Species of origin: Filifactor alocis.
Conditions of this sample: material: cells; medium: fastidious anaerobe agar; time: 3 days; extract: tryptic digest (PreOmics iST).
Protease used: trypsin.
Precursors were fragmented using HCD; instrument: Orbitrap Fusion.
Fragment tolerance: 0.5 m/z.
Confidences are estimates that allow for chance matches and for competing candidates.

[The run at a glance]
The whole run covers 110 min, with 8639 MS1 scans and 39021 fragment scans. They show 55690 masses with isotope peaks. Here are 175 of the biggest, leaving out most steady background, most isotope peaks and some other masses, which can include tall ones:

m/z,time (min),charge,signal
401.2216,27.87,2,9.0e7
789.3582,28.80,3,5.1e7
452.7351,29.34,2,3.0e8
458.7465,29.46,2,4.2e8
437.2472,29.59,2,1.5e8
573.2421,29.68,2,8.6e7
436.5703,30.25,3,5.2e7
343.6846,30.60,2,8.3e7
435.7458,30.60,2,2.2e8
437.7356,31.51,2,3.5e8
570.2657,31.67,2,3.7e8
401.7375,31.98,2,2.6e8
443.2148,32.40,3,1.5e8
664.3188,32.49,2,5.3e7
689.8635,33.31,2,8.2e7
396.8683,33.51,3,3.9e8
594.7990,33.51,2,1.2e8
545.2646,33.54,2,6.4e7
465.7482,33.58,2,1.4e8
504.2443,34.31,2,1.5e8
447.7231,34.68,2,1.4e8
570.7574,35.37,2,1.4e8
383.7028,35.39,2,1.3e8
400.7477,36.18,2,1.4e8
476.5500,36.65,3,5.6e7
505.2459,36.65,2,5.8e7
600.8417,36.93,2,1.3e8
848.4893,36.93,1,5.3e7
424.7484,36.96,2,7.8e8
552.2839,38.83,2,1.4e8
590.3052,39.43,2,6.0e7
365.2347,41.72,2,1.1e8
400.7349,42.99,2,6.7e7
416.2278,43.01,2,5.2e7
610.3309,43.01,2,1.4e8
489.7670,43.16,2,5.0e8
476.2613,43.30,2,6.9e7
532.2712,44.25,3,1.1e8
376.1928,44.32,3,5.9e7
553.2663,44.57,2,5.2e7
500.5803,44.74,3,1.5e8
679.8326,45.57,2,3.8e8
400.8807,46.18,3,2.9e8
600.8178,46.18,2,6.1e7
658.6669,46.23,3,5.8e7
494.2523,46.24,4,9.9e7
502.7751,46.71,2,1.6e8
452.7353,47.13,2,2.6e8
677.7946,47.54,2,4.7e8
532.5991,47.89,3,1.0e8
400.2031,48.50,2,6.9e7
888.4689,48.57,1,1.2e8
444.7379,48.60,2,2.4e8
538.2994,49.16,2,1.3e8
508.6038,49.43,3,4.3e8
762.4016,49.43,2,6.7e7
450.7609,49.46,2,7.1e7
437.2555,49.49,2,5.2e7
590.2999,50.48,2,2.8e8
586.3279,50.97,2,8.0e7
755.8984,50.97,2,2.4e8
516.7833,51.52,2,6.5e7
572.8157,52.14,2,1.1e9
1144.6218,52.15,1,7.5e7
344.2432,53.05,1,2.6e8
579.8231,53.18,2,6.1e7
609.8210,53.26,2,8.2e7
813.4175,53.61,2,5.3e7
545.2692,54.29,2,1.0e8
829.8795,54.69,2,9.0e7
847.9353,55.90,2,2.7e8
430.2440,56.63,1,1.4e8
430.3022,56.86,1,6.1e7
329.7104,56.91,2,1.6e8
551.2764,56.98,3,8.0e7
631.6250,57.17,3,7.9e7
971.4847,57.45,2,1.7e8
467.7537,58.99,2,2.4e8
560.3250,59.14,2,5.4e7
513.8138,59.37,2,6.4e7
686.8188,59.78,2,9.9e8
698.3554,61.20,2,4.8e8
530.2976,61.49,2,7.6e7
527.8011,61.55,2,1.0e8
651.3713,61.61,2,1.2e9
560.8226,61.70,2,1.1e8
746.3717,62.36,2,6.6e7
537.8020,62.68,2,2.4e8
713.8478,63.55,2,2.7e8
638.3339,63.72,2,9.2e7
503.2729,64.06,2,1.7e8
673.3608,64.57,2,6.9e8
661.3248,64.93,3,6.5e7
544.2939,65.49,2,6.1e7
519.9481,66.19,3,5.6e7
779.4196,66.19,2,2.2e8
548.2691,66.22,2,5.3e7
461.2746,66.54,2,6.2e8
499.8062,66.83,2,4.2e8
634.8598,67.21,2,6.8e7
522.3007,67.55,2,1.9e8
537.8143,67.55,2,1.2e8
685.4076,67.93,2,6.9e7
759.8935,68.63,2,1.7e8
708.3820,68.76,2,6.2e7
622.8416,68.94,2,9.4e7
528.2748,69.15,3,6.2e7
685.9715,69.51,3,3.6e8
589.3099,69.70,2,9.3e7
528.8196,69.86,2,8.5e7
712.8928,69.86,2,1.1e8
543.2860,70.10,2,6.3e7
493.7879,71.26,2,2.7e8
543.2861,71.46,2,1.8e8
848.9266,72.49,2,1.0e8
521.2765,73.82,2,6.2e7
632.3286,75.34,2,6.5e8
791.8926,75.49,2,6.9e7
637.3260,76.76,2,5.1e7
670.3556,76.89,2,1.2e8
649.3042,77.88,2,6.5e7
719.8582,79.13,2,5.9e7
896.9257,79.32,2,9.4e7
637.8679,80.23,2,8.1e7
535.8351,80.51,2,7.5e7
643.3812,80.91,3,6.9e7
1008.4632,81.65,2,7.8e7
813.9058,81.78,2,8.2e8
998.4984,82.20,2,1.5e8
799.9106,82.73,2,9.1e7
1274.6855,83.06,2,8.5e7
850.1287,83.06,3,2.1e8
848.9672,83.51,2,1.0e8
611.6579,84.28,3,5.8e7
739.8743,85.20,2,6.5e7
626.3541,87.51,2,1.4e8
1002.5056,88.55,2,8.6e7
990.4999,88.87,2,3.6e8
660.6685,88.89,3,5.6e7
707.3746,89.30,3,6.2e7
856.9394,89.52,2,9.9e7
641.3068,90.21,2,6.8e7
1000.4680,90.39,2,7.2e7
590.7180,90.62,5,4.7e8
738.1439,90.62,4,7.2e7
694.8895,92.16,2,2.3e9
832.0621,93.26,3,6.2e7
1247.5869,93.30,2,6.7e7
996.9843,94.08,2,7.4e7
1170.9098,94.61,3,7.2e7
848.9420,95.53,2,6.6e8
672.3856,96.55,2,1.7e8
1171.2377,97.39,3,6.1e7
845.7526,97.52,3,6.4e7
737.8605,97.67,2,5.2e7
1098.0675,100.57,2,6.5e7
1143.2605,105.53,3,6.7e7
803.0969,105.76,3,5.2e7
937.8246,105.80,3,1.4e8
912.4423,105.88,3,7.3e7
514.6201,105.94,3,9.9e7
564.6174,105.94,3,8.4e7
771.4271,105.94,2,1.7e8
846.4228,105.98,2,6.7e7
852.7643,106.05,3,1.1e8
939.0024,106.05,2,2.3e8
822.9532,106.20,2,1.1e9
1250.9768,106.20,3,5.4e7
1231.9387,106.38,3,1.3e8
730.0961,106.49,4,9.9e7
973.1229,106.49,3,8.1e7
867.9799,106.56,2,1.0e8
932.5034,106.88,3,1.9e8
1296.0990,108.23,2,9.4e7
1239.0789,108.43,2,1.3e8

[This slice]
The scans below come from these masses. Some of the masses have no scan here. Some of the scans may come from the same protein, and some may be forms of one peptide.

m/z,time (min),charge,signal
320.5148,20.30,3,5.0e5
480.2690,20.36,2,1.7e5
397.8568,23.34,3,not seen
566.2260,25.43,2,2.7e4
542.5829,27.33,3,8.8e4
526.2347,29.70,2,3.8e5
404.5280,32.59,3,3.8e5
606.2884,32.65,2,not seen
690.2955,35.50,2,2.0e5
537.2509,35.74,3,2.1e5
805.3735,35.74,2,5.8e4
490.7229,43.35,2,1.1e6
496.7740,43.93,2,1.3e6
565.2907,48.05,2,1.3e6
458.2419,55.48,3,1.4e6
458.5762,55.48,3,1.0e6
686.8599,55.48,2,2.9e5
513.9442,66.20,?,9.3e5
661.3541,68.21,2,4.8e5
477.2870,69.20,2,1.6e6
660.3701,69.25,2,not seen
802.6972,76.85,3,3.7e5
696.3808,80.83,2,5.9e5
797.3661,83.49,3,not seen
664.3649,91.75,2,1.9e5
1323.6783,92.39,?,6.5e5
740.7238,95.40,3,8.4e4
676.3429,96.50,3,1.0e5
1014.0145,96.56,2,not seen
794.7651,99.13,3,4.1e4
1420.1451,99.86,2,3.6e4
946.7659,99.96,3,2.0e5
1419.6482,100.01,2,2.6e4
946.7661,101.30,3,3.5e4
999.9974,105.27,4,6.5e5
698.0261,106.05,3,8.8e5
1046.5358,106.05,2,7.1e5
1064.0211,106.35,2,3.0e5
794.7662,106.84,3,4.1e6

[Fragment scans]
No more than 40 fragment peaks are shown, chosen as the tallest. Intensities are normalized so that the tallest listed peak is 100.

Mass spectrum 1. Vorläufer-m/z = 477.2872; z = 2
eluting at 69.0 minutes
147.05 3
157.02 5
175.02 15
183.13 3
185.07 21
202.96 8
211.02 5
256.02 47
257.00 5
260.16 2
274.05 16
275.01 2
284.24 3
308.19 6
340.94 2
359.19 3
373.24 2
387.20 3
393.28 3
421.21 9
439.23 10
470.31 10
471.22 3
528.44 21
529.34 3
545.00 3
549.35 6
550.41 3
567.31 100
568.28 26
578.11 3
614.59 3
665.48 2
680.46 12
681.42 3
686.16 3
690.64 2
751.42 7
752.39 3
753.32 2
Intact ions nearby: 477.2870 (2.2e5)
Candidate peptides: {"DSAIPPLLK": 0.99}
Annotated peaks:
- y1, 147.05
- a2, 175.02
- b2-H2O, 185.07
- b2, 202.96
- b3-H2O, 256.02
- y2, 260.16
- b3, 274.05
- y5^2+, 284.24
- a4, 359.19
- y3, 373.24
- b4, 387.20
- y4, 470.31
- y4 isotope, 471.22
- y5-H2O, 549.35
- y5, 567.31
- y5 isotope, 568.28
- y6, 680.46
- y6 isotope, 681.42
- y7, 751.42
- y7 isotope, 752.39

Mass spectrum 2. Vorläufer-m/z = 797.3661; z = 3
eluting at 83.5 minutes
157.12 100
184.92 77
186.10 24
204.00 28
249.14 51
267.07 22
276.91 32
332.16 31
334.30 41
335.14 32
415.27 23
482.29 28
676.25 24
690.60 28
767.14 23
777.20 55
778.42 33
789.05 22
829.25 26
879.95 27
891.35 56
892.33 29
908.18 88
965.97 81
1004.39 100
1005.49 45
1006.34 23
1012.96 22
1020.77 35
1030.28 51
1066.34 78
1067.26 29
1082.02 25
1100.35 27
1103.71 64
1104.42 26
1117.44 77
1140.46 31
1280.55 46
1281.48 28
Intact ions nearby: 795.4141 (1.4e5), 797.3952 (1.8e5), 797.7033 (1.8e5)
Candidate peptides: {"ALFEDGTTDC[Carbamidomethyl]YILNTGHFMGK": 0.99}
Annotated peaks:
- a2, 157.12
- b2, 184.92
- y2, 204.00
- b3, 332.16
- y4, 482.29
- y6, 676.25
- y7, 777.20
- y14^2+, 829.25
- y8, 891.35
- y8 isotope, 892.33
- y16^2+, 908.18
- y9, 1004.39
- y9 isotope, 1005.49
- y18^2+, 1030.28
- y19^2+, 1103.71
- y10, 1117.44
- y11, 1280.55
- y11 isotope, 1281.48

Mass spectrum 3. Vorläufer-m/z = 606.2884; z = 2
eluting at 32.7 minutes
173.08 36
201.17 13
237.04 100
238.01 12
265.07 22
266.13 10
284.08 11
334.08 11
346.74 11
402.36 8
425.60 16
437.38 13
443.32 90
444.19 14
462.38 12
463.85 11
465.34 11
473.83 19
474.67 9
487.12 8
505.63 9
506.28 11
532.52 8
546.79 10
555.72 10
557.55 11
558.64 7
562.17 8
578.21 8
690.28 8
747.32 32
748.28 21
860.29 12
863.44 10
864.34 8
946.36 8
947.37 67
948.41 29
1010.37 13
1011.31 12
Candidate peptides: {"TYSLGQDYHK": 0.99}
Annotated peaks:
- a2, 237.04
- b2, 265.07
- y2, 284.08
- b3-H2O, 334.08
- y8-H2O^2+ or b4, 465.34
- y9^2+, 555.72
- y4, 562.17
- y5, 690.28
- y6, 747.32
- y7, 860.29
- y8, 947.37
- y8 isotope, 948.41

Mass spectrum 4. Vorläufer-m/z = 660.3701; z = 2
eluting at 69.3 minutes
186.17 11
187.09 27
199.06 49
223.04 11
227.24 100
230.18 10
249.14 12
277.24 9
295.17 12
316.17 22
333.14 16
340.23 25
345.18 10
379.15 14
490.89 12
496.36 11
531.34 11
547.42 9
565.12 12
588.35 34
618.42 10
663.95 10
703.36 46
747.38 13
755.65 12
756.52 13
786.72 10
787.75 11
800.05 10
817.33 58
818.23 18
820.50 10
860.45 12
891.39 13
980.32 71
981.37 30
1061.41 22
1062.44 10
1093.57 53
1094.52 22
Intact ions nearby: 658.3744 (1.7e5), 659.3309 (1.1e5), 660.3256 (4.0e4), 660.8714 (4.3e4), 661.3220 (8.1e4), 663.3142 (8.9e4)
Candidate peptides: {"ILLYNDGVVTGR": 0.99}
Annotated peaks:
- a2, 199.06
- b2, 227.24
- y6^2+, 295.17
- y3-NH3, 316.17
- y3, 333.14
- b3, 340.23
- y9^2+, 490.89
- y5, 531.34
- y10^2+, 547.42
- y6, 588.35
- y7, 703.36
- y8, 817.33
- y8 isotope, 818.23
- a8, 860.45
- y9, 980.32
- y9 isotope, 981.37
- y10, 1093.57
- y10 isotope, 1094.52

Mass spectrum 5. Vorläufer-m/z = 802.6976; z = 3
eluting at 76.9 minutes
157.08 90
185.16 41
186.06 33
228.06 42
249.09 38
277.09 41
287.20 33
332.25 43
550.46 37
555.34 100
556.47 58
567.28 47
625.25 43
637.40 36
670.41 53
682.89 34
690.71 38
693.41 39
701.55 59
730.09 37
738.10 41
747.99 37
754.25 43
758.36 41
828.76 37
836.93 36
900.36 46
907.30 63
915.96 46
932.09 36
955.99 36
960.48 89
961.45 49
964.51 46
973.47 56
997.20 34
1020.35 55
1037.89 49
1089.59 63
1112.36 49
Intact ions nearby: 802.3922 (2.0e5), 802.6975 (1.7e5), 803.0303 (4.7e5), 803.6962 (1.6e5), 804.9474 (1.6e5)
Compared with scan 2, the neutral mass is about 15.99 Da heavier. Recurring here: scan 2's b2 and b3. Moved by the same mass, divided by the ion's charge: scan 2's y8 to 907.30, y9 to 1020.35, y14^2+ to 836.93, y16^2+ to 915.96, y18^2+ to 1037.89.
Candidate peptides: {"ALFEDGTTDC[Carbamidomethyl]YILNTGHFM[Oxidation]GK": 0.90}
Annotated peaks:
- a2, 157.08
- b2, 185.16
- b3, 332.25
- y10^2+, 567.28
- b11^2+, 637.40
- y14^2+, 836.93
- y8, 907.30
- y16^2+, 915.96
- y17^2+, 973.47
- y9, 1020.35
- y18^2+, 1037.89

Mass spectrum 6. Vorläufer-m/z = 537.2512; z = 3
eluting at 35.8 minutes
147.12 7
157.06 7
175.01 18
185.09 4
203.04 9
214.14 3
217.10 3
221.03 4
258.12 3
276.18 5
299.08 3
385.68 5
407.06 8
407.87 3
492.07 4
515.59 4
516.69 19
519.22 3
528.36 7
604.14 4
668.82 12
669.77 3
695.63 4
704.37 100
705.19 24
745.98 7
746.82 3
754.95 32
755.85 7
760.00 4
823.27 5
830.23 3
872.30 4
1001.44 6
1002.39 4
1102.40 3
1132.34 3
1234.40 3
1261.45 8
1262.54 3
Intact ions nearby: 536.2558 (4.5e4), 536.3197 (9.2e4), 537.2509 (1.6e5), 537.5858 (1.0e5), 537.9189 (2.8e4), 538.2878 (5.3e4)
Candidate peptides: {"TTAERLDSAEEMEK": 0.99}
Annotated peaks:
- y1, 147.12
- a2, 175.01
- b2-H2O, 185.09
- b2, 203.04
- y2-H2O, 258.12
- y2, 276.18
- y3, 407.06
- y4-NH3, 519.22
- y10^2+, 604.14
- y11^2+, 668.82
- y12^2+, 704.37
- y13-H2O^2+, 745.98
- y13^2+, 754.95
- y7, 823.27

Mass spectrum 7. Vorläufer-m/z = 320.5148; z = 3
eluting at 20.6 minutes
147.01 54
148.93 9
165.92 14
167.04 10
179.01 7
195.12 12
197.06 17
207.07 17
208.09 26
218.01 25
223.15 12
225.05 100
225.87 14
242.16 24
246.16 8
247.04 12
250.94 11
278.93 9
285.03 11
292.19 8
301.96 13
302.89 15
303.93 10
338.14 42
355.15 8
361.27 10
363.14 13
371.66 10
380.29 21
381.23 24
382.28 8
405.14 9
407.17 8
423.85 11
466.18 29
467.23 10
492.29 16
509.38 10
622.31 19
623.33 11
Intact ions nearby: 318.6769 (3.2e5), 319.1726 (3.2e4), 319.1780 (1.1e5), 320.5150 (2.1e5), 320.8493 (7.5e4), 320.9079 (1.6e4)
Candidate peptides: {"LSHIQYAK": 0.99}
Annotated peaks:
- y1, 147.01
- y2, 218.01
- y4-H2O^2+, 246.16
- b3, 338.14
- y6^2+, 380.29
- y3, 381.23
- y3 isotope, 382.28
- b7^2+, 407.17
- y7^2+, 423.85
- y4, 509.38
- y5, 622.31

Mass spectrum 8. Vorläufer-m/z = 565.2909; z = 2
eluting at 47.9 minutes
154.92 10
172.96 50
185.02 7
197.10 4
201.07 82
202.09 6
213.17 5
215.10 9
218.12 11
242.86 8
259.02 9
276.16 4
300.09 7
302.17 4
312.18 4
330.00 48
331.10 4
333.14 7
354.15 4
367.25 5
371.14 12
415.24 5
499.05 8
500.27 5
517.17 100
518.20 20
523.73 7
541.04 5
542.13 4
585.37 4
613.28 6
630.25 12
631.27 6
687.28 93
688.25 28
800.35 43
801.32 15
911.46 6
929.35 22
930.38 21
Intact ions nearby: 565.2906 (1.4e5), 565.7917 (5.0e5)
Candidate peptides: {"AEEIGLPSDAK": 0.99}
Annotated peaks:
- a2, 172.96
- b2, 201.07
- y2, 218.12
- y5^2+, 259.02
- a3, 302.17
- b3-H2O, 312.18
- b3, 330.00
- y3, 333.14
- a4, 415.24
- y5, 517.17
- y5 isotope, 518.20
- y6, 630.25
- y6 isotope, 631.27
- y7, 687.28
- y7 isotope, 688.25
- y8, 800.35
- y8 isotope, 801.32
- y9-H2O, 911.46
- y9, 929.35

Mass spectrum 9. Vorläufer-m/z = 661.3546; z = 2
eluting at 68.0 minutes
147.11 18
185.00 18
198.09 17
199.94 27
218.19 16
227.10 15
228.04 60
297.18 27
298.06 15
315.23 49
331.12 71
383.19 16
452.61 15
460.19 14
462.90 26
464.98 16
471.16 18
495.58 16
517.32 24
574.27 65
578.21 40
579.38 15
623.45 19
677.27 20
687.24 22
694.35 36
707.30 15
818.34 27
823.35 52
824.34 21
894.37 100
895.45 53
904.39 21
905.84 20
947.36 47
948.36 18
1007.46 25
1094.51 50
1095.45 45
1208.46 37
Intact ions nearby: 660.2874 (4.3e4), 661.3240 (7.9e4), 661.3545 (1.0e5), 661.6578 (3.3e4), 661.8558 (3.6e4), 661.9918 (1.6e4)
Candidate peptides: {"INSLAEAYELAK": 0.99}
Annotated peaks:
- y1, 147.11
- a2 or y2-H2O, 199.94
- y2, 218.19
- b2, 228.04
- b3-H2O, 297.18
- b3, 315.23
- y3, 331.12
- y4, 460.19
- a5, 471.16
- y5, 623.45
- y6-NH3, 677.27
- y6, 694.35
- y7, 823.35
- y7 isotope, 824.34
- y8, 894.37
- y8 isotope, 895.45
- y9, 1007.46
- y10, 1094.51
- y11, 1208.46

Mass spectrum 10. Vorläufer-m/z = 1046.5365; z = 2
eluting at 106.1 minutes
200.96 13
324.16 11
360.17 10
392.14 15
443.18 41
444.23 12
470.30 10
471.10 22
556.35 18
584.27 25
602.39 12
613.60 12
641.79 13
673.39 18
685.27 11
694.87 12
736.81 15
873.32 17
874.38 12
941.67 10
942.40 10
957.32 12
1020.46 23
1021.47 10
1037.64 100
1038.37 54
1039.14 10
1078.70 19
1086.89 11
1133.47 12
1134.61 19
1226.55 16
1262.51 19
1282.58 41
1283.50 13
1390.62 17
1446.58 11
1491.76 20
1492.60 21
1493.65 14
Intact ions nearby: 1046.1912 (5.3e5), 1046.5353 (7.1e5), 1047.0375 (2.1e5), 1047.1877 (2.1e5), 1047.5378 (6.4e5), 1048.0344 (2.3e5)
Candidate peptides: {"QPDFITQELFAEALENVK": 0.99}
Annotated peaks:
- b3-NH3, 324.16
- y3, 360.17
- b4-H2O, 470.30
- b4-NH3, 471.10
- b5-NH3 or y5-H2O, 584.27
- y5, 602.39
- y6, 673.39
- b6-NH3, 685.27
- y8, 873.32
- y8 isotope, 874.38
- b8-NH3, 942.40
- y9, 1020.46
- y9 isotope, 1021.47
- prec-H2O^2+, 1037.64
- prec-NH3^2+, 1038.37
- y10, 1133.47
- y11, 1262.51
- y12, 1390.62
- y13, 1491.76
- y13 isotope, 1492.60

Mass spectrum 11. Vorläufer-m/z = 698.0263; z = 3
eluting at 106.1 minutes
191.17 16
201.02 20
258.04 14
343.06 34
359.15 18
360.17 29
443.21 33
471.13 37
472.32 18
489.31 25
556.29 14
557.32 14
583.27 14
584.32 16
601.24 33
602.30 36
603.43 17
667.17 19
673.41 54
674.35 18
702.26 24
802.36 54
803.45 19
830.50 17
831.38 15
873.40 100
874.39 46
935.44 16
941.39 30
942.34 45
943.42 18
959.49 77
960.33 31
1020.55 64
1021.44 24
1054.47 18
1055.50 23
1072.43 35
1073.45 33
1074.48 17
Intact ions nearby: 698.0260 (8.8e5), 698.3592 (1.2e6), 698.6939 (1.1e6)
Same neutral mass as scan 10, at another charge and at about the same time. Recurring here: scan 10's y3, y5, y6, y8 and y9.
Candidate peptides: {"QPDFITQELFAEALENVK": 0.99}
Annotated peaks:
- y3, 360.17
- y4, 489.31
- b5-H2O, 583.27
- y5-H2O, 584.32
- b5, 601.24
- y5, 602.30
- y5 isotope, 603.43
- y6, 673.41
- b6, 702.26
- y7, 802.36
- y7 isotope, 803.45
- b7, 830.50
- y8, 873.40
- y8 isotope, 874.39
- b8-H2O, 941.39
- b8-NH3, 942.34
- b8-NH3 isotope, 943.42
- b8, 959.49
- b8 isotope, 960.33
- y9, 1020.55
- y9 isotope, 1021.44
- b9-H2O, 1054.47
- b9-NH3, 1055.50
- b9, 1072.43

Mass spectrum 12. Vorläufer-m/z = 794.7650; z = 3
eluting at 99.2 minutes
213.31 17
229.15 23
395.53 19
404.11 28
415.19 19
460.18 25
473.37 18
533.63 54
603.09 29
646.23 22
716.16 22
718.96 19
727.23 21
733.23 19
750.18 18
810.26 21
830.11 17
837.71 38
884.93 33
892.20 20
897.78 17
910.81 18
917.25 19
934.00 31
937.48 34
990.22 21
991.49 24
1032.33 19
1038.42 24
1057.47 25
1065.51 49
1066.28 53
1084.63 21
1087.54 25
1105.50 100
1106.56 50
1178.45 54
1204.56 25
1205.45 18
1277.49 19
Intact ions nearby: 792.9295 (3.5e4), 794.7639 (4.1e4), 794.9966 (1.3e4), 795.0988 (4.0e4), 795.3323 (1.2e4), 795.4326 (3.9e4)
Candidate peptides: {"ETTLHLLEQIVDGSISLESLGK": 0.90}
Annotated peaks:
- y4, 404.11
- y12^2+, 603.09
- y6, 646.23
- y7, 733.23
- b8, 937.48
- b18^2+, 990.22
- b9, 1065.51
- y11-H2O, 1087.54
- y11, 1105.50
- y11 isotope, 1106.56
- b10, 1178.45
- y12, 1204.56
- y12 isotope, 1205.45
- b11, 1277.49

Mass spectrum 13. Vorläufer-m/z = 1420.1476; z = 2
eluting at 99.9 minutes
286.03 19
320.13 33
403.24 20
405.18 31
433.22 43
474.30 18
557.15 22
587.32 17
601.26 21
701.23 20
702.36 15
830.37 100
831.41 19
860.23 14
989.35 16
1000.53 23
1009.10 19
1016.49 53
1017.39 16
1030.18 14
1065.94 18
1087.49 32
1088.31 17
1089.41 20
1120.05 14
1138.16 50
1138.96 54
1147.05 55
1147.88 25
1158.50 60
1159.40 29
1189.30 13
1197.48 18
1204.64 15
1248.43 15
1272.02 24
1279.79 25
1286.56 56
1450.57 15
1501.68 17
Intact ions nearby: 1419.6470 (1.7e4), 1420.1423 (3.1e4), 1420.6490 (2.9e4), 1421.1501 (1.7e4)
Candidate peptides: {"IDGFLPNMEEENYQAAWENALNNR isolated at M+1": 0.99}
Annotated peaks:
- b3, 286.03
- y3, 403.24
- a4, 405.18
- b4, 433.22
- y5, 587.32
- y6, 701.23
- y7, 830.37
- y7 isotope, 831.41
- a9, 989.35
- b9-NH3, 1000.53
- y8, 1016.49
- b9, 1017.39
- y9, 1087.49
- y9 isotope, 1088.31
- y18-H2O^2+, 1089.41
- y19-H2O^2+, 1138.16
- y19^2+, 1147.05
- y10, 1158.50
- y10 isotope, 1159.40
- y11, 1286.56

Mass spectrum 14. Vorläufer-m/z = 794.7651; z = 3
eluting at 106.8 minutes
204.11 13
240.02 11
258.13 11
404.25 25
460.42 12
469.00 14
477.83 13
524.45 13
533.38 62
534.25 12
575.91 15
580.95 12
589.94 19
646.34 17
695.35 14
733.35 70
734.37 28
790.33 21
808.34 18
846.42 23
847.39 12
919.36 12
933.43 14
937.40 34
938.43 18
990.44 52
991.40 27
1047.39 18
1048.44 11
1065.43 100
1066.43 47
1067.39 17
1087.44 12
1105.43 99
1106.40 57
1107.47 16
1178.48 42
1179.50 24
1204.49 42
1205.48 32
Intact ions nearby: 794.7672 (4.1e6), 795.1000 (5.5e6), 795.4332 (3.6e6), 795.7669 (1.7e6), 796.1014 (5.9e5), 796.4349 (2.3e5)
Same precursor as scan 12, but 8 min later. The peaks in common include scan 12's b8, b9, b10, y4, y6, y7, y11 and y12.
Candidate peptides: {"ETTLHLLEQIVDGSISLESLGK": 0.99}
Annotated peaks:
- y2, 204.11
- y4, 404.25
- b9^2+ or y5, 533.38
- b10^2+, 589.94
- y6, 646.34
- b6, 695.35
- y7, 733.35
- y7 isotope, 734.37
- b7-H2O, 790.33
- b7, 808.34
- y8, 846.42
- y8 isotope, 847.39
- b8-H2O, 919.36
- y9, 933.43
- b8, 937.40
- b8 isotope, 938.43
- y10, 990.44
- y10 isotope, 991.40
- b9-H2O, 1047.39
- b9, 1065.43
- b9 isotope, 1066.43
- y11-H2O, 1087.44
- y11, 1105.43
- y11 isotope, 1106.40
- b10, 1178.48
- b10 isotope, 1179.50
- y12, 1204.49
- y12 isotope, 1205.48

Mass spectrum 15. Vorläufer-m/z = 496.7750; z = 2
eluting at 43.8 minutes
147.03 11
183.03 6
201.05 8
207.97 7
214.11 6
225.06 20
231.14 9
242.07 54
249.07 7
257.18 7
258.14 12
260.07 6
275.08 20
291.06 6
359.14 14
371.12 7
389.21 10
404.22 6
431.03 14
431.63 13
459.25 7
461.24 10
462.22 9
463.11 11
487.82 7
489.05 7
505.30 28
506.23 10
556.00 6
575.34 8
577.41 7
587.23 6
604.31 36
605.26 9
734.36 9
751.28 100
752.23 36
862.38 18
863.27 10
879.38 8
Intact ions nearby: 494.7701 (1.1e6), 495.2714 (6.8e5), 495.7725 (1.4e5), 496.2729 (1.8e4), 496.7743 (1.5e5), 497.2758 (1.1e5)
Candidate peptides: {"LQFVTEQK": 0.99}
Annotated peaks:
- y1, 147.03
- a2, 214.11
- b2-NH3, 225.06
- b2, 242.07
- y2-H2O, 257.18
- y2-NH3, 258.14
- y2, 275.08
- b3-H2O, 371.12
- b3, 389.21
- y3, 404.22
- prec-H2O^2+, 487.82
- y4, 505.30
- y4 isotope, 506.23
- y5-NH3, 587.23
- y5, 604.31
- y5 isotope, 605.26
- y6-NH3, 734.36
- y6, 751.28
- y6 isotope, 752.23
- y7-NH3, 862.38
- y7-NH3 isotope, 863.27
- y7, 879.38

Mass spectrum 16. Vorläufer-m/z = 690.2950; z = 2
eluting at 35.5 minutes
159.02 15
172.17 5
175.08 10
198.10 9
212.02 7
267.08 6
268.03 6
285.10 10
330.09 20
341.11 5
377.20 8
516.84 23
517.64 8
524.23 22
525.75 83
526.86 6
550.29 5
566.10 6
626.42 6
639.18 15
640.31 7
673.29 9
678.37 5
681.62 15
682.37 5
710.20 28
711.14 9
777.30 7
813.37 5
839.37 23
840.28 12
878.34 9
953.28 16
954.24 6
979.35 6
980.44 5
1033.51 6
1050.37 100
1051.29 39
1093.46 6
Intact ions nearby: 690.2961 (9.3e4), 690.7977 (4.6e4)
Candidate peptides: {"GTGNPNEADFSDR": 0.99}
Annotated peaks:
- b2, 159.02
- y1, 175.08
- b3-H2O, 198.10
- b4, 330.09
- y3, 377.20
- y9-H2O^2+, 516.84
- y4, 524.23
- y9^2+, 525.75
- y5, 639.18
- y5 isotope, 640.31
- y6, 710.20
- y6 isotope, 711.14
- y7, 839.37
- y7 isotope, 840.28
- y8, 953.28
- y8 isotope, 954.24
- y9-NH3, 1033.51
- y9, 1050.37
- y9 isotope, 1051.29

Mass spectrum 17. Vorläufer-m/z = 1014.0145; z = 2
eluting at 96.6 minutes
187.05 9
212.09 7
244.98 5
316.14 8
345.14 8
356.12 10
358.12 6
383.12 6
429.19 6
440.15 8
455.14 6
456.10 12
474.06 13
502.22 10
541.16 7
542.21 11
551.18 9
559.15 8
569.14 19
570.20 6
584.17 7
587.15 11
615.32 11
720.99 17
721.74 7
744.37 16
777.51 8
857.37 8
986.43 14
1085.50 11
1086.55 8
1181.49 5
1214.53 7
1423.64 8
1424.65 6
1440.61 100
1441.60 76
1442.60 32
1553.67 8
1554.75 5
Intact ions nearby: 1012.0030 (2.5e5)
Candidate peptides: {"GTADELPEEVEIELNQLK": 0.99}
Annotated peaks:
- b3-H2O, 212.09
- b4, 345.14
- b5-H2O, 456.10
- b5, 474.06
- y4, 502.22
- a6, 559.15
- b6-H2O, 569.14
- b6-H2O isotope, 570.20
- b6, 587.15
- y5, 615.32
- y12^2+, 720.99
- y6, 744.37
- y13^2+, 777.51
- y7, 857.37
- y8, 986.43
- y9, 1085.50
- y9 isotope, 1086.55
- y10, 1214.53
- y12-NH3, 1423.64
- y12-NH3 isotope, 1424.65
- y12, 1440.61
- y12 isotope, 1441.60
- y13, 1553.67
- y13 isotope, 1554.75

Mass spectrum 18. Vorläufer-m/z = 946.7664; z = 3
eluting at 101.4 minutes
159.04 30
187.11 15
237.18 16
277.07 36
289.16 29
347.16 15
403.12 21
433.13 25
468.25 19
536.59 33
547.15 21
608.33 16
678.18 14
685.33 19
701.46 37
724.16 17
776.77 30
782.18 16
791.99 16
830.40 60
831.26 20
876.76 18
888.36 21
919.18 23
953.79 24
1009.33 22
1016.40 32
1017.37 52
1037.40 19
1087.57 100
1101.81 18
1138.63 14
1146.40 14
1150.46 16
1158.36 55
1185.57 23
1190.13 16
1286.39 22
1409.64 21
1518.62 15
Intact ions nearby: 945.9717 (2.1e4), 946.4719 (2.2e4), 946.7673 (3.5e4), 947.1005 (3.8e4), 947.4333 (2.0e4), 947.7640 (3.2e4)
Candidate peptides: {"IDGFLPNMEEENYQAAWENALNNR": 0.99}
Annotated peaks:
- immonium W, 159.04
- y2, 289.16
- y3, 403.12
- b4, 433.13
- y6, 701.46
- b13^2+, 776.77
- y13^2+, 782.18
- y7, 830.40
- y7 isotope, 831.26
- b15^2+, 876.76
- b8, 888.36
- y8, 1016.40
- b9, 1017.37
- y9, 1087.57
- b10, 1146.40
- y10, 1158.36
- y11, 1286.39

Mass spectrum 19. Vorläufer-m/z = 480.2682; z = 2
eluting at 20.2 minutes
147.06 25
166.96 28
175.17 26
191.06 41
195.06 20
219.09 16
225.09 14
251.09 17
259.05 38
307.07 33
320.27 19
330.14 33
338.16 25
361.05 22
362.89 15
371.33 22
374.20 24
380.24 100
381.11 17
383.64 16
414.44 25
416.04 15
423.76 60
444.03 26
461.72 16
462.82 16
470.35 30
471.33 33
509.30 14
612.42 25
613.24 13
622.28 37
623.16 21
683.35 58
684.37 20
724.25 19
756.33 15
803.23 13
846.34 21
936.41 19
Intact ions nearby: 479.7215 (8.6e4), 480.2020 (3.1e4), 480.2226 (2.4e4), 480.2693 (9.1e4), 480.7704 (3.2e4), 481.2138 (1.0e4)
Same neutral mass as scan 7, at another charge and at about the same time. The peaks in common include that scan's b3, y1, y4, y5, y6^2+ and y7^2+.
Candidate peptides: {"LSHIQYAK": 0.99}
Annotated peaks:
- y1, 147.06
- b3-H2O, 320.27
- b3, 338.16
- y6^2+, 380.24
- y7^2+, 423.76
- prec-H2O^2+, 471.33
- y4, 509.30
- y5, 622.28
- b6-H2O, 724.25
- y7, 846.34

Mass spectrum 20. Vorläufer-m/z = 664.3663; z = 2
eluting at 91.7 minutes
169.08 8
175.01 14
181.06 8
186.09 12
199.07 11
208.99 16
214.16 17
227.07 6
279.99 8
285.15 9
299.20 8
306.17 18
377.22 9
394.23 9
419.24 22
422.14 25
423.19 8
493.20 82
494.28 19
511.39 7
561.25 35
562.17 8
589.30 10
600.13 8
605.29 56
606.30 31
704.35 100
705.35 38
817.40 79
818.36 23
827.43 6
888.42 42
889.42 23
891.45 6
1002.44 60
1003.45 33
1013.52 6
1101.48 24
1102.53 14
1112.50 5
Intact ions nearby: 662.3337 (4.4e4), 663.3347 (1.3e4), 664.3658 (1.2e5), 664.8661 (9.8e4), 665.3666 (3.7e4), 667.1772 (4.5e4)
Candidate peptides: {"EPVNAIVWLMR": 0.99}
Annotated peaks:
- y1, 175.01
- a2, 199.07
- b2-H2O, 208.99
- b2, 227.07
- y2, 306.17
- y3, 419.24
- b4-H2O, 422.14
- b5-H2O, 493.20
- b5-H2O isotope, 494.28
- y10^2+, 600.13
- y4, 605.29
- y5, 704.35
- y5 isotope, 705.35
- y6, 817.40
- y6 isotope, 818.36
- y7, 888.42
- y7 isotope, 889.42
- b8-H2O, 891.45
- y8, 1002.44
- y8 isotope, 1003.45
- y9, 1101.48
- y9 isotope, 1102.53

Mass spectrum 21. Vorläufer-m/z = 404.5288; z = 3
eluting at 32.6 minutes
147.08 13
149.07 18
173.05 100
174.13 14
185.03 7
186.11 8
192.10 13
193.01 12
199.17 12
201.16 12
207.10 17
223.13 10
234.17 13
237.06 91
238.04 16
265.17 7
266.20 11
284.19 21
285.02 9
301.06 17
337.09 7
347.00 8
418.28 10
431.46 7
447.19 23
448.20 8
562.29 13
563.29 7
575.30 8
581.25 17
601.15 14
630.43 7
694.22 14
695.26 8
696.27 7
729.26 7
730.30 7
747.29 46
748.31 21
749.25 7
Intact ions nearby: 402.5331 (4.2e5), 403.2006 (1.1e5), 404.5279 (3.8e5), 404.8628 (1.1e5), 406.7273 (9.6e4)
The same neutral mass as scan 3, at another charge and at about the same time. The peaks in common include scan 3's b2, y2, y4 and y6.
Candidate peptides: {"TYSLGQDYHK": 0.99}
Annotated peaks:
- y1, 147.08
- a2, 237.06
- b2, 265.17
- y2-H2O, 266.20
- y2, 284.19
- y3, 447.19
- y3 isotope, 448.20
- y4, 562.29
- y6-H2O, 729.26
- y6-NH3, 730.30
- y6, 747.29
- y6 isotope, 748.31

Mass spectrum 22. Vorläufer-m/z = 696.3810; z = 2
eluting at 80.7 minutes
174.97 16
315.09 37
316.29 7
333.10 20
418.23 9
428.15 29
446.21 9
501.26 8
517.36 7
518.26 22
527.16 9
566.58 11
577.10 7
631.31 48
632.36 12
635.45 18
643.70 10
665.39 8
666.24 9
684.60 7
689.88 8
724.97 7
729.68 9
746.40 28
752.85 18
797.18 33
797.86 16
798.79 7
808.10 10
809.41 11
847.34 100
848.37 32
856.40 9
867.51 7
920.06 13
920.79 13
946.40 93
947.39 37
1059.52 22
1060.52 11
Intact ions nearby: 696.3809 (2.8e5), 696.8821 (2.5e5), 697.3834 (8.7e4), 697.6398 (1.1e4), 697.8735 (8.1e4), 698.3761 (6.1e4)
Candidate peptides: {"SSGTIVTDLPVFR": 0.99}
Annotated peaks:
- b2 or y1, 174.97
- b4-H2O, 315.09
- b4, 333.10
- a5, 418.23
- b5-H2O, 428.15
- b5, 446.21
- y4-NH3, 501.26
- a6, 517.36
- y4, 518.26
- b6-H2O, 527.16
- y5, 631.31
- y5 isotope, 632.36
- y6, 746.40
- y7, 847.34
- y7 isotope, 848.37
- b9-H2O, 856.40
- y8, 946.40
- y8 isotope, 947.39
- y9, 1059.52
- y9 isotope, 1060.52

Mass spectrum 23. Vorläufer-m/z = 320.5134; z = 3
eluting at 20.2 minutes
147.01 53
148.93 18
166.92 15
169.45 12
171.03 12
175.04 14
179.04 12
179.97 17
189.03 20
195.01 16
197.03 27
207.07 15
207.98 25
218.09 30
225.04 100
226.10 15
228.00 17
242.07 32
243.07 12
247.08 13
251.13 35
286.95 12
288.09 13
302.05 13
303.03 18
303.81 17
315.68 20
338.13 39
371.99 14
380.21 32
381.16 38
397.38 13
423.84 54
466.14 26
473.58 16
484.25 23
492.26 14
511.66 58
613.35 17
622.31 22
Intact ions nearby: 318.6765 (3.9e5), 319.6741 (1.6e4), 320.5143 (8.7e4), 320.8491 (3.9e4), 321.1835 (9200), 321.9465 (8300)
The same neutral mass as scan 19, at another charge and at about the same time. Shared peaks include that scan's b3, y1, y5, y6^2+ and y7^2+.
Candidate peptides: {"LSHIQYAK": 0.90}
Annotated peaks:
- y1, 147.01
- y2, 218.09
- b3, 338.13
- y6^2+, 380.21
- y3, 381.16
- y7^2+, 423.84
- y5, 622.31

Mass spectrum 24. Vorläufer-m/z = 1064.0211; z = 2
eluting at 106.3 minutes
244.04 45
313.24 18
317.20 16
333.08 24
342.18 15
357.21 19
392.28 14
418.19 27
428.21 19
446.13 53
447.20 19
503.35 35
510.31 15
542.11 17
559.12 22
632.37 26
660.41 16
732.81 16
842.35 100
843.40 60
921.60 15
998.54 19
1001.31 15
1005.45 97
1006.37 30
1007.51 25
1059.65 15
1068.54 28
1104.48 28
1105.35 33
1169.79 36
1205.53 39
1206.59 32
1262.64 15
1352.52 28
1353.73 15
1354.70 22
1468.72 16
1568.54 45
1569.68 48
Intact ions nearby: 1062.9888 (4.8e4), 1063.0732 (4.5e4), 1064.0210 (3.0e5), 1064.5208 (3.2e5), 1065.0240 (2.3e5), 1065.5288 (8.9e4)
Candidate peptides: {"SDNEITDFTVYPLEGLWK": 0.95}
Annotated peaks:
- y2, 333.08
- a4, 418.19
- y3-H2O, 428.21
- y3, 446.13
- y3 isotope, 447.20
- y4, 503.35
- b5-NH3, 542.11
- b5, 559.12
- y5, 632.37
- y7, 842.35
- y7 isotope, 843.40
- y8, 1005.45
- y8 isotope, 1006.37
- y9, 1104.48
- b10-NH3, 1105.35
- y10, 1205.53
- y10 isotope, 1206.59
- y11, 1352.52
- y13, 1568.54
- y13 isotope, 1569.68

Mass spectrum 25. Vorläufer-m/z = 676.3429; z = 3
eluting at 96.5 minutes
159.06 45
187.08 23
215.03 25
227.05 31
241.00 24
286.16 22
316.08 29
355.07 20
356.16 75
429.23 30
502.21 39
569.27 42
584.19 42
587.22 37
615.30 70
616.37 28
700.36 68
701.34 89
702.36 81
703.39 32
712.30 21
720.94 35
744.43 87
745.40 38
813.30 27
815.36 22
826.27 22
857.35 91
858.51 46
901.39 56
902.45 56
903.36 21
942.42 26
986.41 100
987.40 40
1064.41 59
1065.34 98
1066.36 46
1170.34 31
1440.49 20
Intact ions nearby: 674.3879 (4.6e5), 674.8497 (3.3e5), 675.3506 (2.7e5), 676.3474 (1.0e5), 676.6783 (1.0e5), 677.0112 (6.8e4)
The same neutral mass as scan 17, in a different charge state and at about the same time. Shared peaks include scan 17's b6, y4, y5, y6, y7, y8, y12 and y12^2+.
Candidate peptides: {"GTADELPEEVEIELNQLK": 0.99}
Annotated peaks:
- b2, 159.06
- y7^2+, 429.23
- y4, 502.21
- b6-H2O, 569.27
- b6, 587.22
- y5, 615.30
- y5 isotope, 616.37
- y12-NH3^2+ or y12-H2O^2+, 712.30
- y12^2+, 720.94
- y6, 744.43
- y6 isotope, 745.40
- b8, 813.30
- y7, 857.35
- y7 isotope, 858.51
- b9, 942.42
- y8, 986.41
- y8 isotope, 987.40
- b11, 1170.34
- y12, 1440.49

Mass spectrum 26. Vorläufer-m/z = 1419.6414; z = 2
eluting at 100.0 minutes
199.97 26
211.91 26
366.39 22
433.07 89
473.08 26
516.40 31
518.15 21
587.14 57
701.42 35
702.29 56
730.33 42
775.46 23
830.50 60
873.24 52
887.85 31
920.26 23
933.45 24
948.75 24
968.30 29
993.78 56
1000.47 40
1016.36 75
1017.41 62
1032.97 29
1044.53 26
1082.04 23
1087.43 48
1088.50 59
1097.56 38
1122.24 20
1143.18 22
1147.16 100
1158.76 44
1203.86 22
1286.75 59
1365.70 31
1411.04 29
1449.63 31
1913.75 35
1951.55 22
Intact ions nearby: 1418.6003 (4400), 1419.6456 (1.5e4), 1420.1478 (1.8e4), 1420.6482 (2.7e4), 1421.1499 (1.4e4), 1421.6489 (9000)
The same neutral mass as scan 18, at another charge. Recurring here: that scan's b4, y6, y7, y8, y9, y10 and y11.
Candidate peptides: {"IDGFLPNMEEENYQAAWENALNNR": 0.99}
Annotated peaks:
- b4, 433.07
- y4, 516.40
- a5, 518.15
- y5, 587.14
- y6, 701.42
- y7, 830.50
- b9-NH3, 1000.47
- y8, 1016.36
- y9, 1087.43
- y19^2+, 1147.16
- y10, 1158.76
- y20^2+, 1203.86
- y11, 1286.75
- y12, 1449.63

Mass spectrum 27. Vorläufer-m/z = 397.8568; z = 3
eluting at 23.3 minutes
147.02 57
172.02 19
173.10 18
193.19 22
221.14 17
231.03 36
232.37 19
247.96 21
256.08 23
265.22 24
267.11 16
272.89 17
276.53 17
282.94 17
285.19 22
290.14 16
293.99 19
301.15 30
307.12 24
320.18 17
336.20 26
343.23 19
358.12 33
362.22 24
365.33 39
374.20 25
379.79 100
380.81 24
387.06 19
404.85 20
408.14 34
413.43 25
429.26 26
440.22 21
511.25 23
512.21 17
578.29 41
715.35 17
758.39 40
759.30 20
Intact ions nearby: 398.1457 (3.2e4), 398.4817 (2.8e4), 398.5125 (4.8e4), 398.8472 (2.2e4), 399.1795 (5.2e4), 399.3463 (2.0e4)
Candidate peptides: {"NGYVSC[Carbamidomethyl]HGGLK": 0.99}
Annotated peaks:
- y1, 147.02
- b2, 172.02
- y5^2+, 256.08
- a3, 307.12
- y6^2+, 336.20
- y4, 374.20
- y7^2+, 379.79
- y8^2+ or b8-H2O^2+, 429.26
- y5, 511.25
- y7, 758.39
- y7 isotope, 759.30

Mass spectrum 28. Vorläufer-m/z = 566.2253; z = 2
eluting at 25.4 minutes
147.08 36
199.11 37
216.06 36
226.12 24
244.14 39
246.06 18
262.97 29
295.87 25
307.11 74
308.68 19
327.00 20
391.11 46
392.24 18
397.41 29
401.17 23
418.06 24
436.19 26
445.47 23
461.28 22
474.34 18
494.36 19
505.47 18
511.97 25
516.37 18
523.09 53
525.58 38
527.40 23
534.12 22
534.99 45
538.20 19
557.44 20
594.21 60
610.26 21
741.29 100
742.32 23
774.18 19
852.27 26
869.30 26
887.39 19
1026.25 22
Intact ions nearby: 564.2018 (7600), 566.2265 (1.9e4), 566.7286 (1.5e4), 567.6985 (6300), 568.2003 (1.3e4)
Candidate peptides: {"M[Oxidation]DQFASEC[Carbamidomethyl]K": 0.99}
Annotated peaks:
- y1, 147.08
- b2-NH3, 246.06
- b2, 262.97
- y2, 307.11
- b3, 391.11
- y3-H2O, 418.06
- y3, 436.19
- y4, 523.09
- b4, 538.20
- prec-H2O^2+, 557.44
- y5, 594.21
- y6, 741.29
- y6 isotope, 742.32
- y7-NH3, 852.27
- y7, 869.30

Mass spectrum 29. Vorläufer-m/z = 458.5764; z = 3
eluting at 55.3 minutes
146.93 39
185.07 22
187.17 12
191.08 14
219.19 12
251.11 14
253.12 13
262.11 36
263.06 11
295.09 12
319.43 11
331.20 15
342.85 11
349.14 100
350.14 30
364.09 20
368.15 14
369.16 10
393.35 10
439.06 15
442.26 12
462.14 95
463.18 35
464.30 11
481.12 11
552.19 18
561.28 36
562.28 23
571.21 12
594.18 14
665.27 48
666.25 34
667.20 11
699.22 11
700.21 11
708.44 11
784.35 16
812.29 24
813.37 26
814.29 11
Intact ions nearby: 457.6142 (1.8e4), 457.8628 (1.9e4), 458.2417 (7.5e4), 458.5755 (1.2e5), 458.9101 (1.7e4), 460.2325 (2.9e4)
Candidate peptides: {"ILHDDAFVISDK isolated at M+1": 0.99}
Annotated peaks:
- y1, 146.93
- y2, 262.11
- y3, 349.14
- y3 isotope, 350.14
- b3, 364.09
- y4, 462.14
- y4 isotope, 463.18
- y5, 561.28
- b5, 594.18
- b6, 665.27
- y6, 708.44
- b7, 812.29

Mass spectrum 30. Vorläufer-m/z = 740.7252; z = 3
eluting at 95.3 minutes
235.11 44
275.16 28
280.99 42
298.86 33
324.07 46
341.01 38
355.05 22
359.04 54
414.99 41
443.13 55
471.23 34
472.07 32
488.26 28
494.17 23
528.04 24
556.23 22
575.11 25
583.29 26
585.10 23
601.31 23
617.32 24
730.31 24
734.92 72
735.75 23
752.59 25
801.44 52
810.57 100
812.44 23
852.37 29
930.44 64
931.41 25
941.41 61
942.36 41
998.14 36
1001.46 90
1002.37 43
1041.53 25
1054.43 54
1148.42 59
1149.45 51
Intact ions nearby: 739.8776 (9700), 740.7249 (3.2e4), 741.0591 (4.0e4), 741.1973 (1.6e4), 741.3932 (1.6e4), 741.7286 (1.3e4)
Compared with scan 10, this peptide measures about 128.10 Da heavier. Shifted by that mass: that scan's y3 to 488.26 (y4 here), y5 to 730.31 (y6 here), y6 to 801.44 (y7 here), y8 to 1001.46 (y9 here), y9 to 1148.42 (y10 here).
Candidate peptides: {"QPDFITQELFAEALENVKK": 0.99}
Annotated peaks:
- y2, 275.16
- b3-NH3, 324.07
- b3, 341.01
- y4, 488.26
- y10^2+, 575.11
- b5-H2O, 583.29
- b5 or b10-H2O^2+, 601.31
- y5, 617.32
- y6, 730.31
- prec-H2O^3+, 734.92
- y7, 801.44
- y14^2+, 810.57
- y8, 930.44
- y8 isotope, 931.41
- b8-H2O, 941.41
- b8-H2O isotope, 942.36
- y17^2+, 998.14
- y9, 1001.46
- y9 isotope, 1002.37
- y10, 1148.42
- y10 isotope, 1149.45

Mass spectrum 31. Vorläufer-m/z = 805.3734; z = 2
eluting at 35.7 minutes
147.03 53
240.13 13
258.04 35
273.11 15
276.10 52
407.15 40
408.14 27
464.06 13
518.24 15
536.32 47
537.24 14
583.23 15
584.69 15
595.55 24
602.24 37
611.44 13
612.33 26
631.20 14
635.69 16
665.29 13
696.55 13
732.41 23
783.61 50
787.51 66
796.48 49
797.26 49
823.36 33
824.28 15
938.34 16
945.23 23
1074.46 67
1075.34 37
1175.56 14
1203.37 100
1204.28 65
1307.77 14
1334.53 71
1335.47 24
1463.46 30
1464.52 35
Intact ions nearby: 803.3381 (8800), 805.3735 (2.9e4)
The same neutral mass as scan 6, in a different charge state and at about the same time. The peaks in common include that scan's y1, y2, y3 and y7.
Candidate peptides: {"TTAERLDSAEEMEK": 0.99}
Annotated peaks:
- y1, 147.03
- y2, 276.10
- y3, 407.15
- y4-H2O, 518.24
- y4, 536.32
- y4 isotope, 537.24
- b11^2+, 602.24
- y5, 665.29
- b13^2+, 732.41
- b7, 787.51
- prec-H2O^2+, 796.48
- prec-NH3^2+, 797.26
- y7, 823.36
- y7 isotope, 824.28
- y8, 938.34
- b9, 945.23
- b10, 1074.46
- b10 isotope, 1075.34
- a11, 1175.56
- b11, 1203.37
- b11 isotope, 1204.28
- b12, 1334.53
- b12 isotope, 1335.47
- b13, 1463.46

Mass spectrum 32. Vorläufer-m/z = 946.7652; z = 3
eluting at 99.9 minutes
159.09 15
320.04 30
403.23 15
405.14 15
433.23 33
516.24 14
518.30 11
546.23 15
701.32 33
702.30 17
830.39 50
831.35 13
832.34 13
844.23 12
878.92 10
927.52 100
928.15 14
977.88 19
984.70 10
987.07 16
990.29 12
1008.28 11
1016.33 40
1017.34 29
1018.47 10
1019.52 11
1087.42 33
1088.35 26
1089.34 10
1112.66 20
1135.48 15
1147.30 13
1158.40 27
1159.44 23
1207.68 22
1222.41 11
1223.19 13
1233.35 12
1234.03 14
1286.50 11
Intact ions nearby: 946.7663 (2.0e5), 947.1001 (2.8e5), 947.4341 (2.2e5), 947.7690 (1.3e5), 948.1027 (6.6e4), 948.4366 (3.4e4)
The same precursor as scan 18. The peaks in common include scan 18's b4, y3, y6, y7, y8, y9, y10 and y11.
Candidate peptides: {"IDGFLPNMEEENYQAAWENALNNR": 0.90}
Annotated peaks:
- immonium W, 159.09
- y3, 403.23
- a4, 405.14
- b4, 433.23
- y4, 516.24
- b5, 546.23
- y6, 701.32
- y6 isotope, 702.30
- y7, 830.39
- y7 isotope, 831.35
- y8, 1016.33
- y9, 1087.42
- y9 isotope, 1088.35
- y19^2+, 1147.30
- y10, 1158.40
- y10 isotope, 1159.44
- y11, 1286.50

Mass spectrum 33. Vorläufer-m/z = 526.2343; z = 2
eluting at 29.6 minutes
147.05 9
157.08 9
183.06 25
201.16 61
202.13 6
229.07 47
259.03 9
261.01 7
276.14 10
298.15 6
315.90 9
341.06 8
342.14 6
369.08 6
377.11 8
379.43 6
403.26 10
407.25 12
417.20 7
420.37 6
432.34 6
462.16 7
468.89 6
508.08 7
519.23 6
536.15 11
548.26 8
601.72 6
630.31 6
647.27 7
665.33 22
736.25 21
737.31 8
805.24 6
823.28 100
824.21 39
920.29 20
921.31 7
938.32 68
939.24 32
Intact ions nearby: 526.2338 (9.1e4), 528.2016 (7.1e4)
Relative to scan 6, this peptide measures about 558.28 Da lighter. Shared peaks include scan 6's y1, y2, y3 and y7.
Candidate peptides: {"LDSAEEMEK": 0.99}
Annotated peaks:
- y1, 147.05
- a2, 201.16
- b2, 229.07
- y2-NH3, 259.03
- y2, 276.14
- b3-H2O, 298.15
- b3, 315.90
- b4-H2O, 369.08
- y7-H2O^2+, 403.26
- y3, 407.25
- y4-NH3, 519.23
- y4, 536.15
- y5-H2O, 647.27
- y5, 665.33
- y6, 736.25
- y6 isotope, 737.31
- y7-H2O, 805.24
- y7, 823.28
- y7 isotope, 824.21
- y8-H2O, 920.29
- y8, 938.32
- y8 isotope, 939.24

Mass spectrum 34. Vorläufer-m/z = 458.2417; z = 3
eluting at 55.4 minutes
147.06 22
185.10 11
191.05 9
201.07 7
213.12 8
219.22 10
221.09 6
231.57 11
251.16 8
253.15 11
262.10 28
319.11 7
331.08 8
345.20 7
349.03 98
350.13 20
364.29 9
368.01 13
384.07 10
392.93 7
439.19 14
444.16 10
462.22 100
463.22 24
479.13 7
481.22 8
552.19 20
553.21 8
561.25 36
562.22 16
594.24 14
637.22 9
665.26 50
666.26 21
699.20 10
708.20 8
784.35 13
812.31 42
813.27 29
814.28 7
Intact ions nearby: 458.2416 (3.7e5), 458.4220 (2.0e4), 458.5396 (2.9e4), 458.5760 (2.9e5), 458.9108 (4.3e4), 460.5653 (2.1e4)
Candidate peptides: {"ILHDDAFVISDK": 0.99}
Annotated peaks:
- y1, 147.06
- y2, 262.10
- y3-H2O, 331.08
- y3, 349.03
- y3 isotope, 350.13
- b3, 364.29
- y4-H2O, 444.16
- y4, 462.22
- y4 isotope, 463.22
- b4, 479.13
- y5, 561.25
- y5 isotope, 562.22
- b5, 594.24
- b6, 665.26
- b6 isotope, 666.26
- y6, 708.20
- b7, 812.31

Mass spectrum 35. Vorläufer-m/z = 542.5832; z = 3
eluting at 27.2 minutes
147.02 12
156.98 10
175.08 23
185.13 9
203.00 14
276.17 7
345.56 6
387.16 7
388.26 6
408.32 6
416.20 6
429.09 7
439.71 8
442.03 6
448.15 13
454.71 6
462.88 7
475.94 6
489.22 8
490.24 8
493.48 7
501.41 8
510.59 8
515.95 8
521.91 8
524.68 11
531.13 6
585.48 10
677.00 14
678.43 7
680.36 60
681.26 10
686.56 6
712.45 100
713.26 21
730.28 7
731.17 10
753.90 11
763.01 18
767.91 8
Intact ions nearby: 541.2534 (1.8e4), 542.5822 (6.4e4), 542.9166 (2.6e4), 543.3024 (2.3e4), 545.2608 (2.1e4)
Against scan 6, this peptide measures about 16.00 Da heavier. Recurring here: scan 6's b2, y1 and y2. Moved by the same mass, divided by the ion's charge: that scan's y11^2+ to 677.00, y12^2+ to 712.45, y13^2+ to 763.01.
Candidate peptides: {"TTAERLDSAEEM[Oxidation]EK": 0.90}
Annotated peaks:
- y1, 147.02
- a2, 175.08
- b2-H2O, 185.13
- b2, 203.00
- y2, 276.17
- y11^2+, 677.00
- y12^2+, 712.45
- b13-H2O^2+, 731.17
- y13-H2O^2+, 753.90
- y13^2+, 763.01

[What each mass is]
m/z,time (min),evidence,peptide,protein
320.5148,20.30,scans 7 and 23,LSHIQYAK,phosphoenolpyruvate carboxykinase (ATP) (D6GTH2)
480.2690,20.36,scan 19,LSHIQYAK,phosphoenolpyruvate carboxykinase (ATP) (D6GTH2)
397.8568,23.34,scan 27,NGYVSC[Carbamidomethyl]HGGLK,phosphoenolpyruvate carboxykinase (ATP) (D6GTH2)
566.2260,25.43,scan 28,M[Oxidation]DQFASEC[Carbamidomethyl]K,GyrI-like small molecule binding domain-containing protein (D6GTT4)
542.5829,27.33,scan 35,TTAERLDSAEEM[Oxidation]EK,phosphoenolpyruvate carboxykinase (ATP) (D6GTH2)
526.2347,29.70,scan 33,LDSAEEMEK,phosphoenolpyruvate carboxykinase (ATP) (D6GTH2)
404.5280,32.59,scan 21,TYSLGQDYHK,phosphoenolpyruvate carboxykinase (ATP) (D6GTH2)
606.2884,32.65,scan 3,TYSLGQDYHK,phosphoenolpyruvate carboxykinase (ATP) (D6GTH2)
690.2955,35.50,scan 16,GTGNPNEADFSDR,GyrI-like small molecule binding domain-containing protein (D6GTT4)
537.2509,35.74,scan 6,TTAERLDSAEEMEK,phosphoenolpyruvate carboxykinase (ATP) (D6GTH2)
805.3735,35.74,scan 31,TTAERLDSAEEMEK,phosphoenolpyruvate carboxykinase (ATP) (D6GTH2)
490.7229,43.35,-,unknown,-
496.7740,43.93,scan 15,LQFVTEQK,phosphoenolpyruvate carboxykinase (ATP) (D6GTH2)
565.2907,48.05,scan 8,AEEIGLPSDAK,phosphoenolpyruvate carboxykinase (ATP) (D6GTH2)
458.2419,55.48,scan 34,ILHDDAFVISDK,phosphoenolpyruvate carboxykinase (ATP) (D6GTH2)
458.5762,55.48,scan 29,ILHDDAFVISDK isolated at M+1,phosphoenolpyruvate carboxykinase (ATP) (D6GTH2)
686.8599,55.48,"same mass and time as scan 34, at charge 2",ILHDDAFVISDK,phosphoenolpyruvate carboxykinase (ATP) (D6GTH2)
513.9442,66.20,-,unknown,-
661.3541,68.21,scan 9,INSLAEAYELAK,phosphoenolpyruvate carboxykinase (ATP) (D6GTH2)
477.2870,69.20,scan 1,DSAIPPLLK,phosphoenolpyruvate carboxykinase (ATP) (D6GTH2)
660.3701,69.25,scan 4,ILLYNDGVVTGR,phosphoenolpyruvate carboxykinase (ATP) (D6GTH2)
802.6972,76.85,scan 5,ALFEDGTTDC[Carbamidomethyl]YILNTGHFM[Oxidation]GK,phosphoenolpyruvate carboxykinase (ATP) (D6GTH2)
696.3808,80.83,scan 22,SSGTIVTDLPVFR,phosphoenolpyruvate carboxykinase (ATP) (D6GTH2)
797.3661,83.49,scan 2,ALFEDGTTDC[Carbamidomethyl]YILNTGHFMGK,phosphoenolpyruvate carboxykinase (ATP) (D6GTH2)
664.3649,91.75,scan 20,EPVNAIVWLMR,phosphoenolpyruvate carboxykinase (ATP) (D6GTH2)
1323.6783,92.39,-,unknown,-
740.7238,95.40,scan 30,QPDFITQELFAEALENVKK,GyrI-like small molecule binding domain-containing protein (D6GTT4)
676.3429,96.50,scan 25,GTADELPEEVEIELNQLK,phosphoenolpyruvate carboxykinase (ATP) (D6GTH2)
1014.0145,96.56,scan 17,GTADELPEEVEIELNQLK,phosphoenolpyruvate carboxykinase (ATP) (D6GTH2)
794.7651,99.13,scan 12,ETTLHLLEQIVDGSISLESLGK,phosphoenolpyruvate carboxykinase (ATP) (D6GTH2)
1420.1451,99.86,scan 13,IDGFLPNMEEENYQAAWENALNNR isolated at M+1,phosphoenolpyruvate carboxykinase (ATP) (D6GTH2)
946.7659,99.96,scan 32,IDGFLPNMEEENYQAAWENALNNR,phosphoenolpyruvate carboxykinase (ATP) (D6GTH2)
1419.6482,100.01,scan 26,IDGFLPNMEEENYQAAWENALNNR,phosphoenolpyruvate carboxykinase (ATP) (D6GTH2)
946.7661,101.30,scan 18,IDGFLPNMEEENYQAAWENALNNR,phosphoenolpyruvate carboxykinase (ATP) (D6GTH2)
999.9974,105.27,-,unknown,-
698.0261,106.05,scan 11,QPDFITQELFAEALENVK,GyrI-like small molecule binding domain-containing protein (D6GTT4)
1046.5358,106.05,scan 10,QPDFITQELFAEALENVK,GyrI-like small molecule binding domain-containing protein (D6GTT4)
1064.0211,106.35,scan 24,SDNEITDFTVYPLEGLWK,GyrI-like small molecule binding domain-containing protein (D6GTT4)
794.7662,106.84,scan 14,ETTLHLLEQIVDGSISLESLGK,phosphoenolpyruvate carboxykinase (ATP) (D6GTH2)

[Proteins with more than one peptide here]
- Scans 1, 2, 3, 4, 5, 6, 7, 8, 9, 12, 13, 14, 15, 17, 18, 19, 20, 21, 22, 23, 25, 26, 27, 29, 31, 32, 33, 34 and 35: 17 peptides of phosphoenolpyruvate carboxykinase (ATP) (HMPREF0389_01410, D6GTH2). These scans cover residues 38-49, 51-86, 231-241, 278-289, 363-382, 401-414, 426-435, 438-458 and 463-542 of its 546 residues.
- Scans 10, 11, 16, 24, 28 and 30: 5 peptides of GyrI-like small molecule binding domain-containing protein (HMPREF0389_01523, D6GTT4). These scans cover residues 34-46, 69-86, 106-124 and 163-171 of its 204 residues.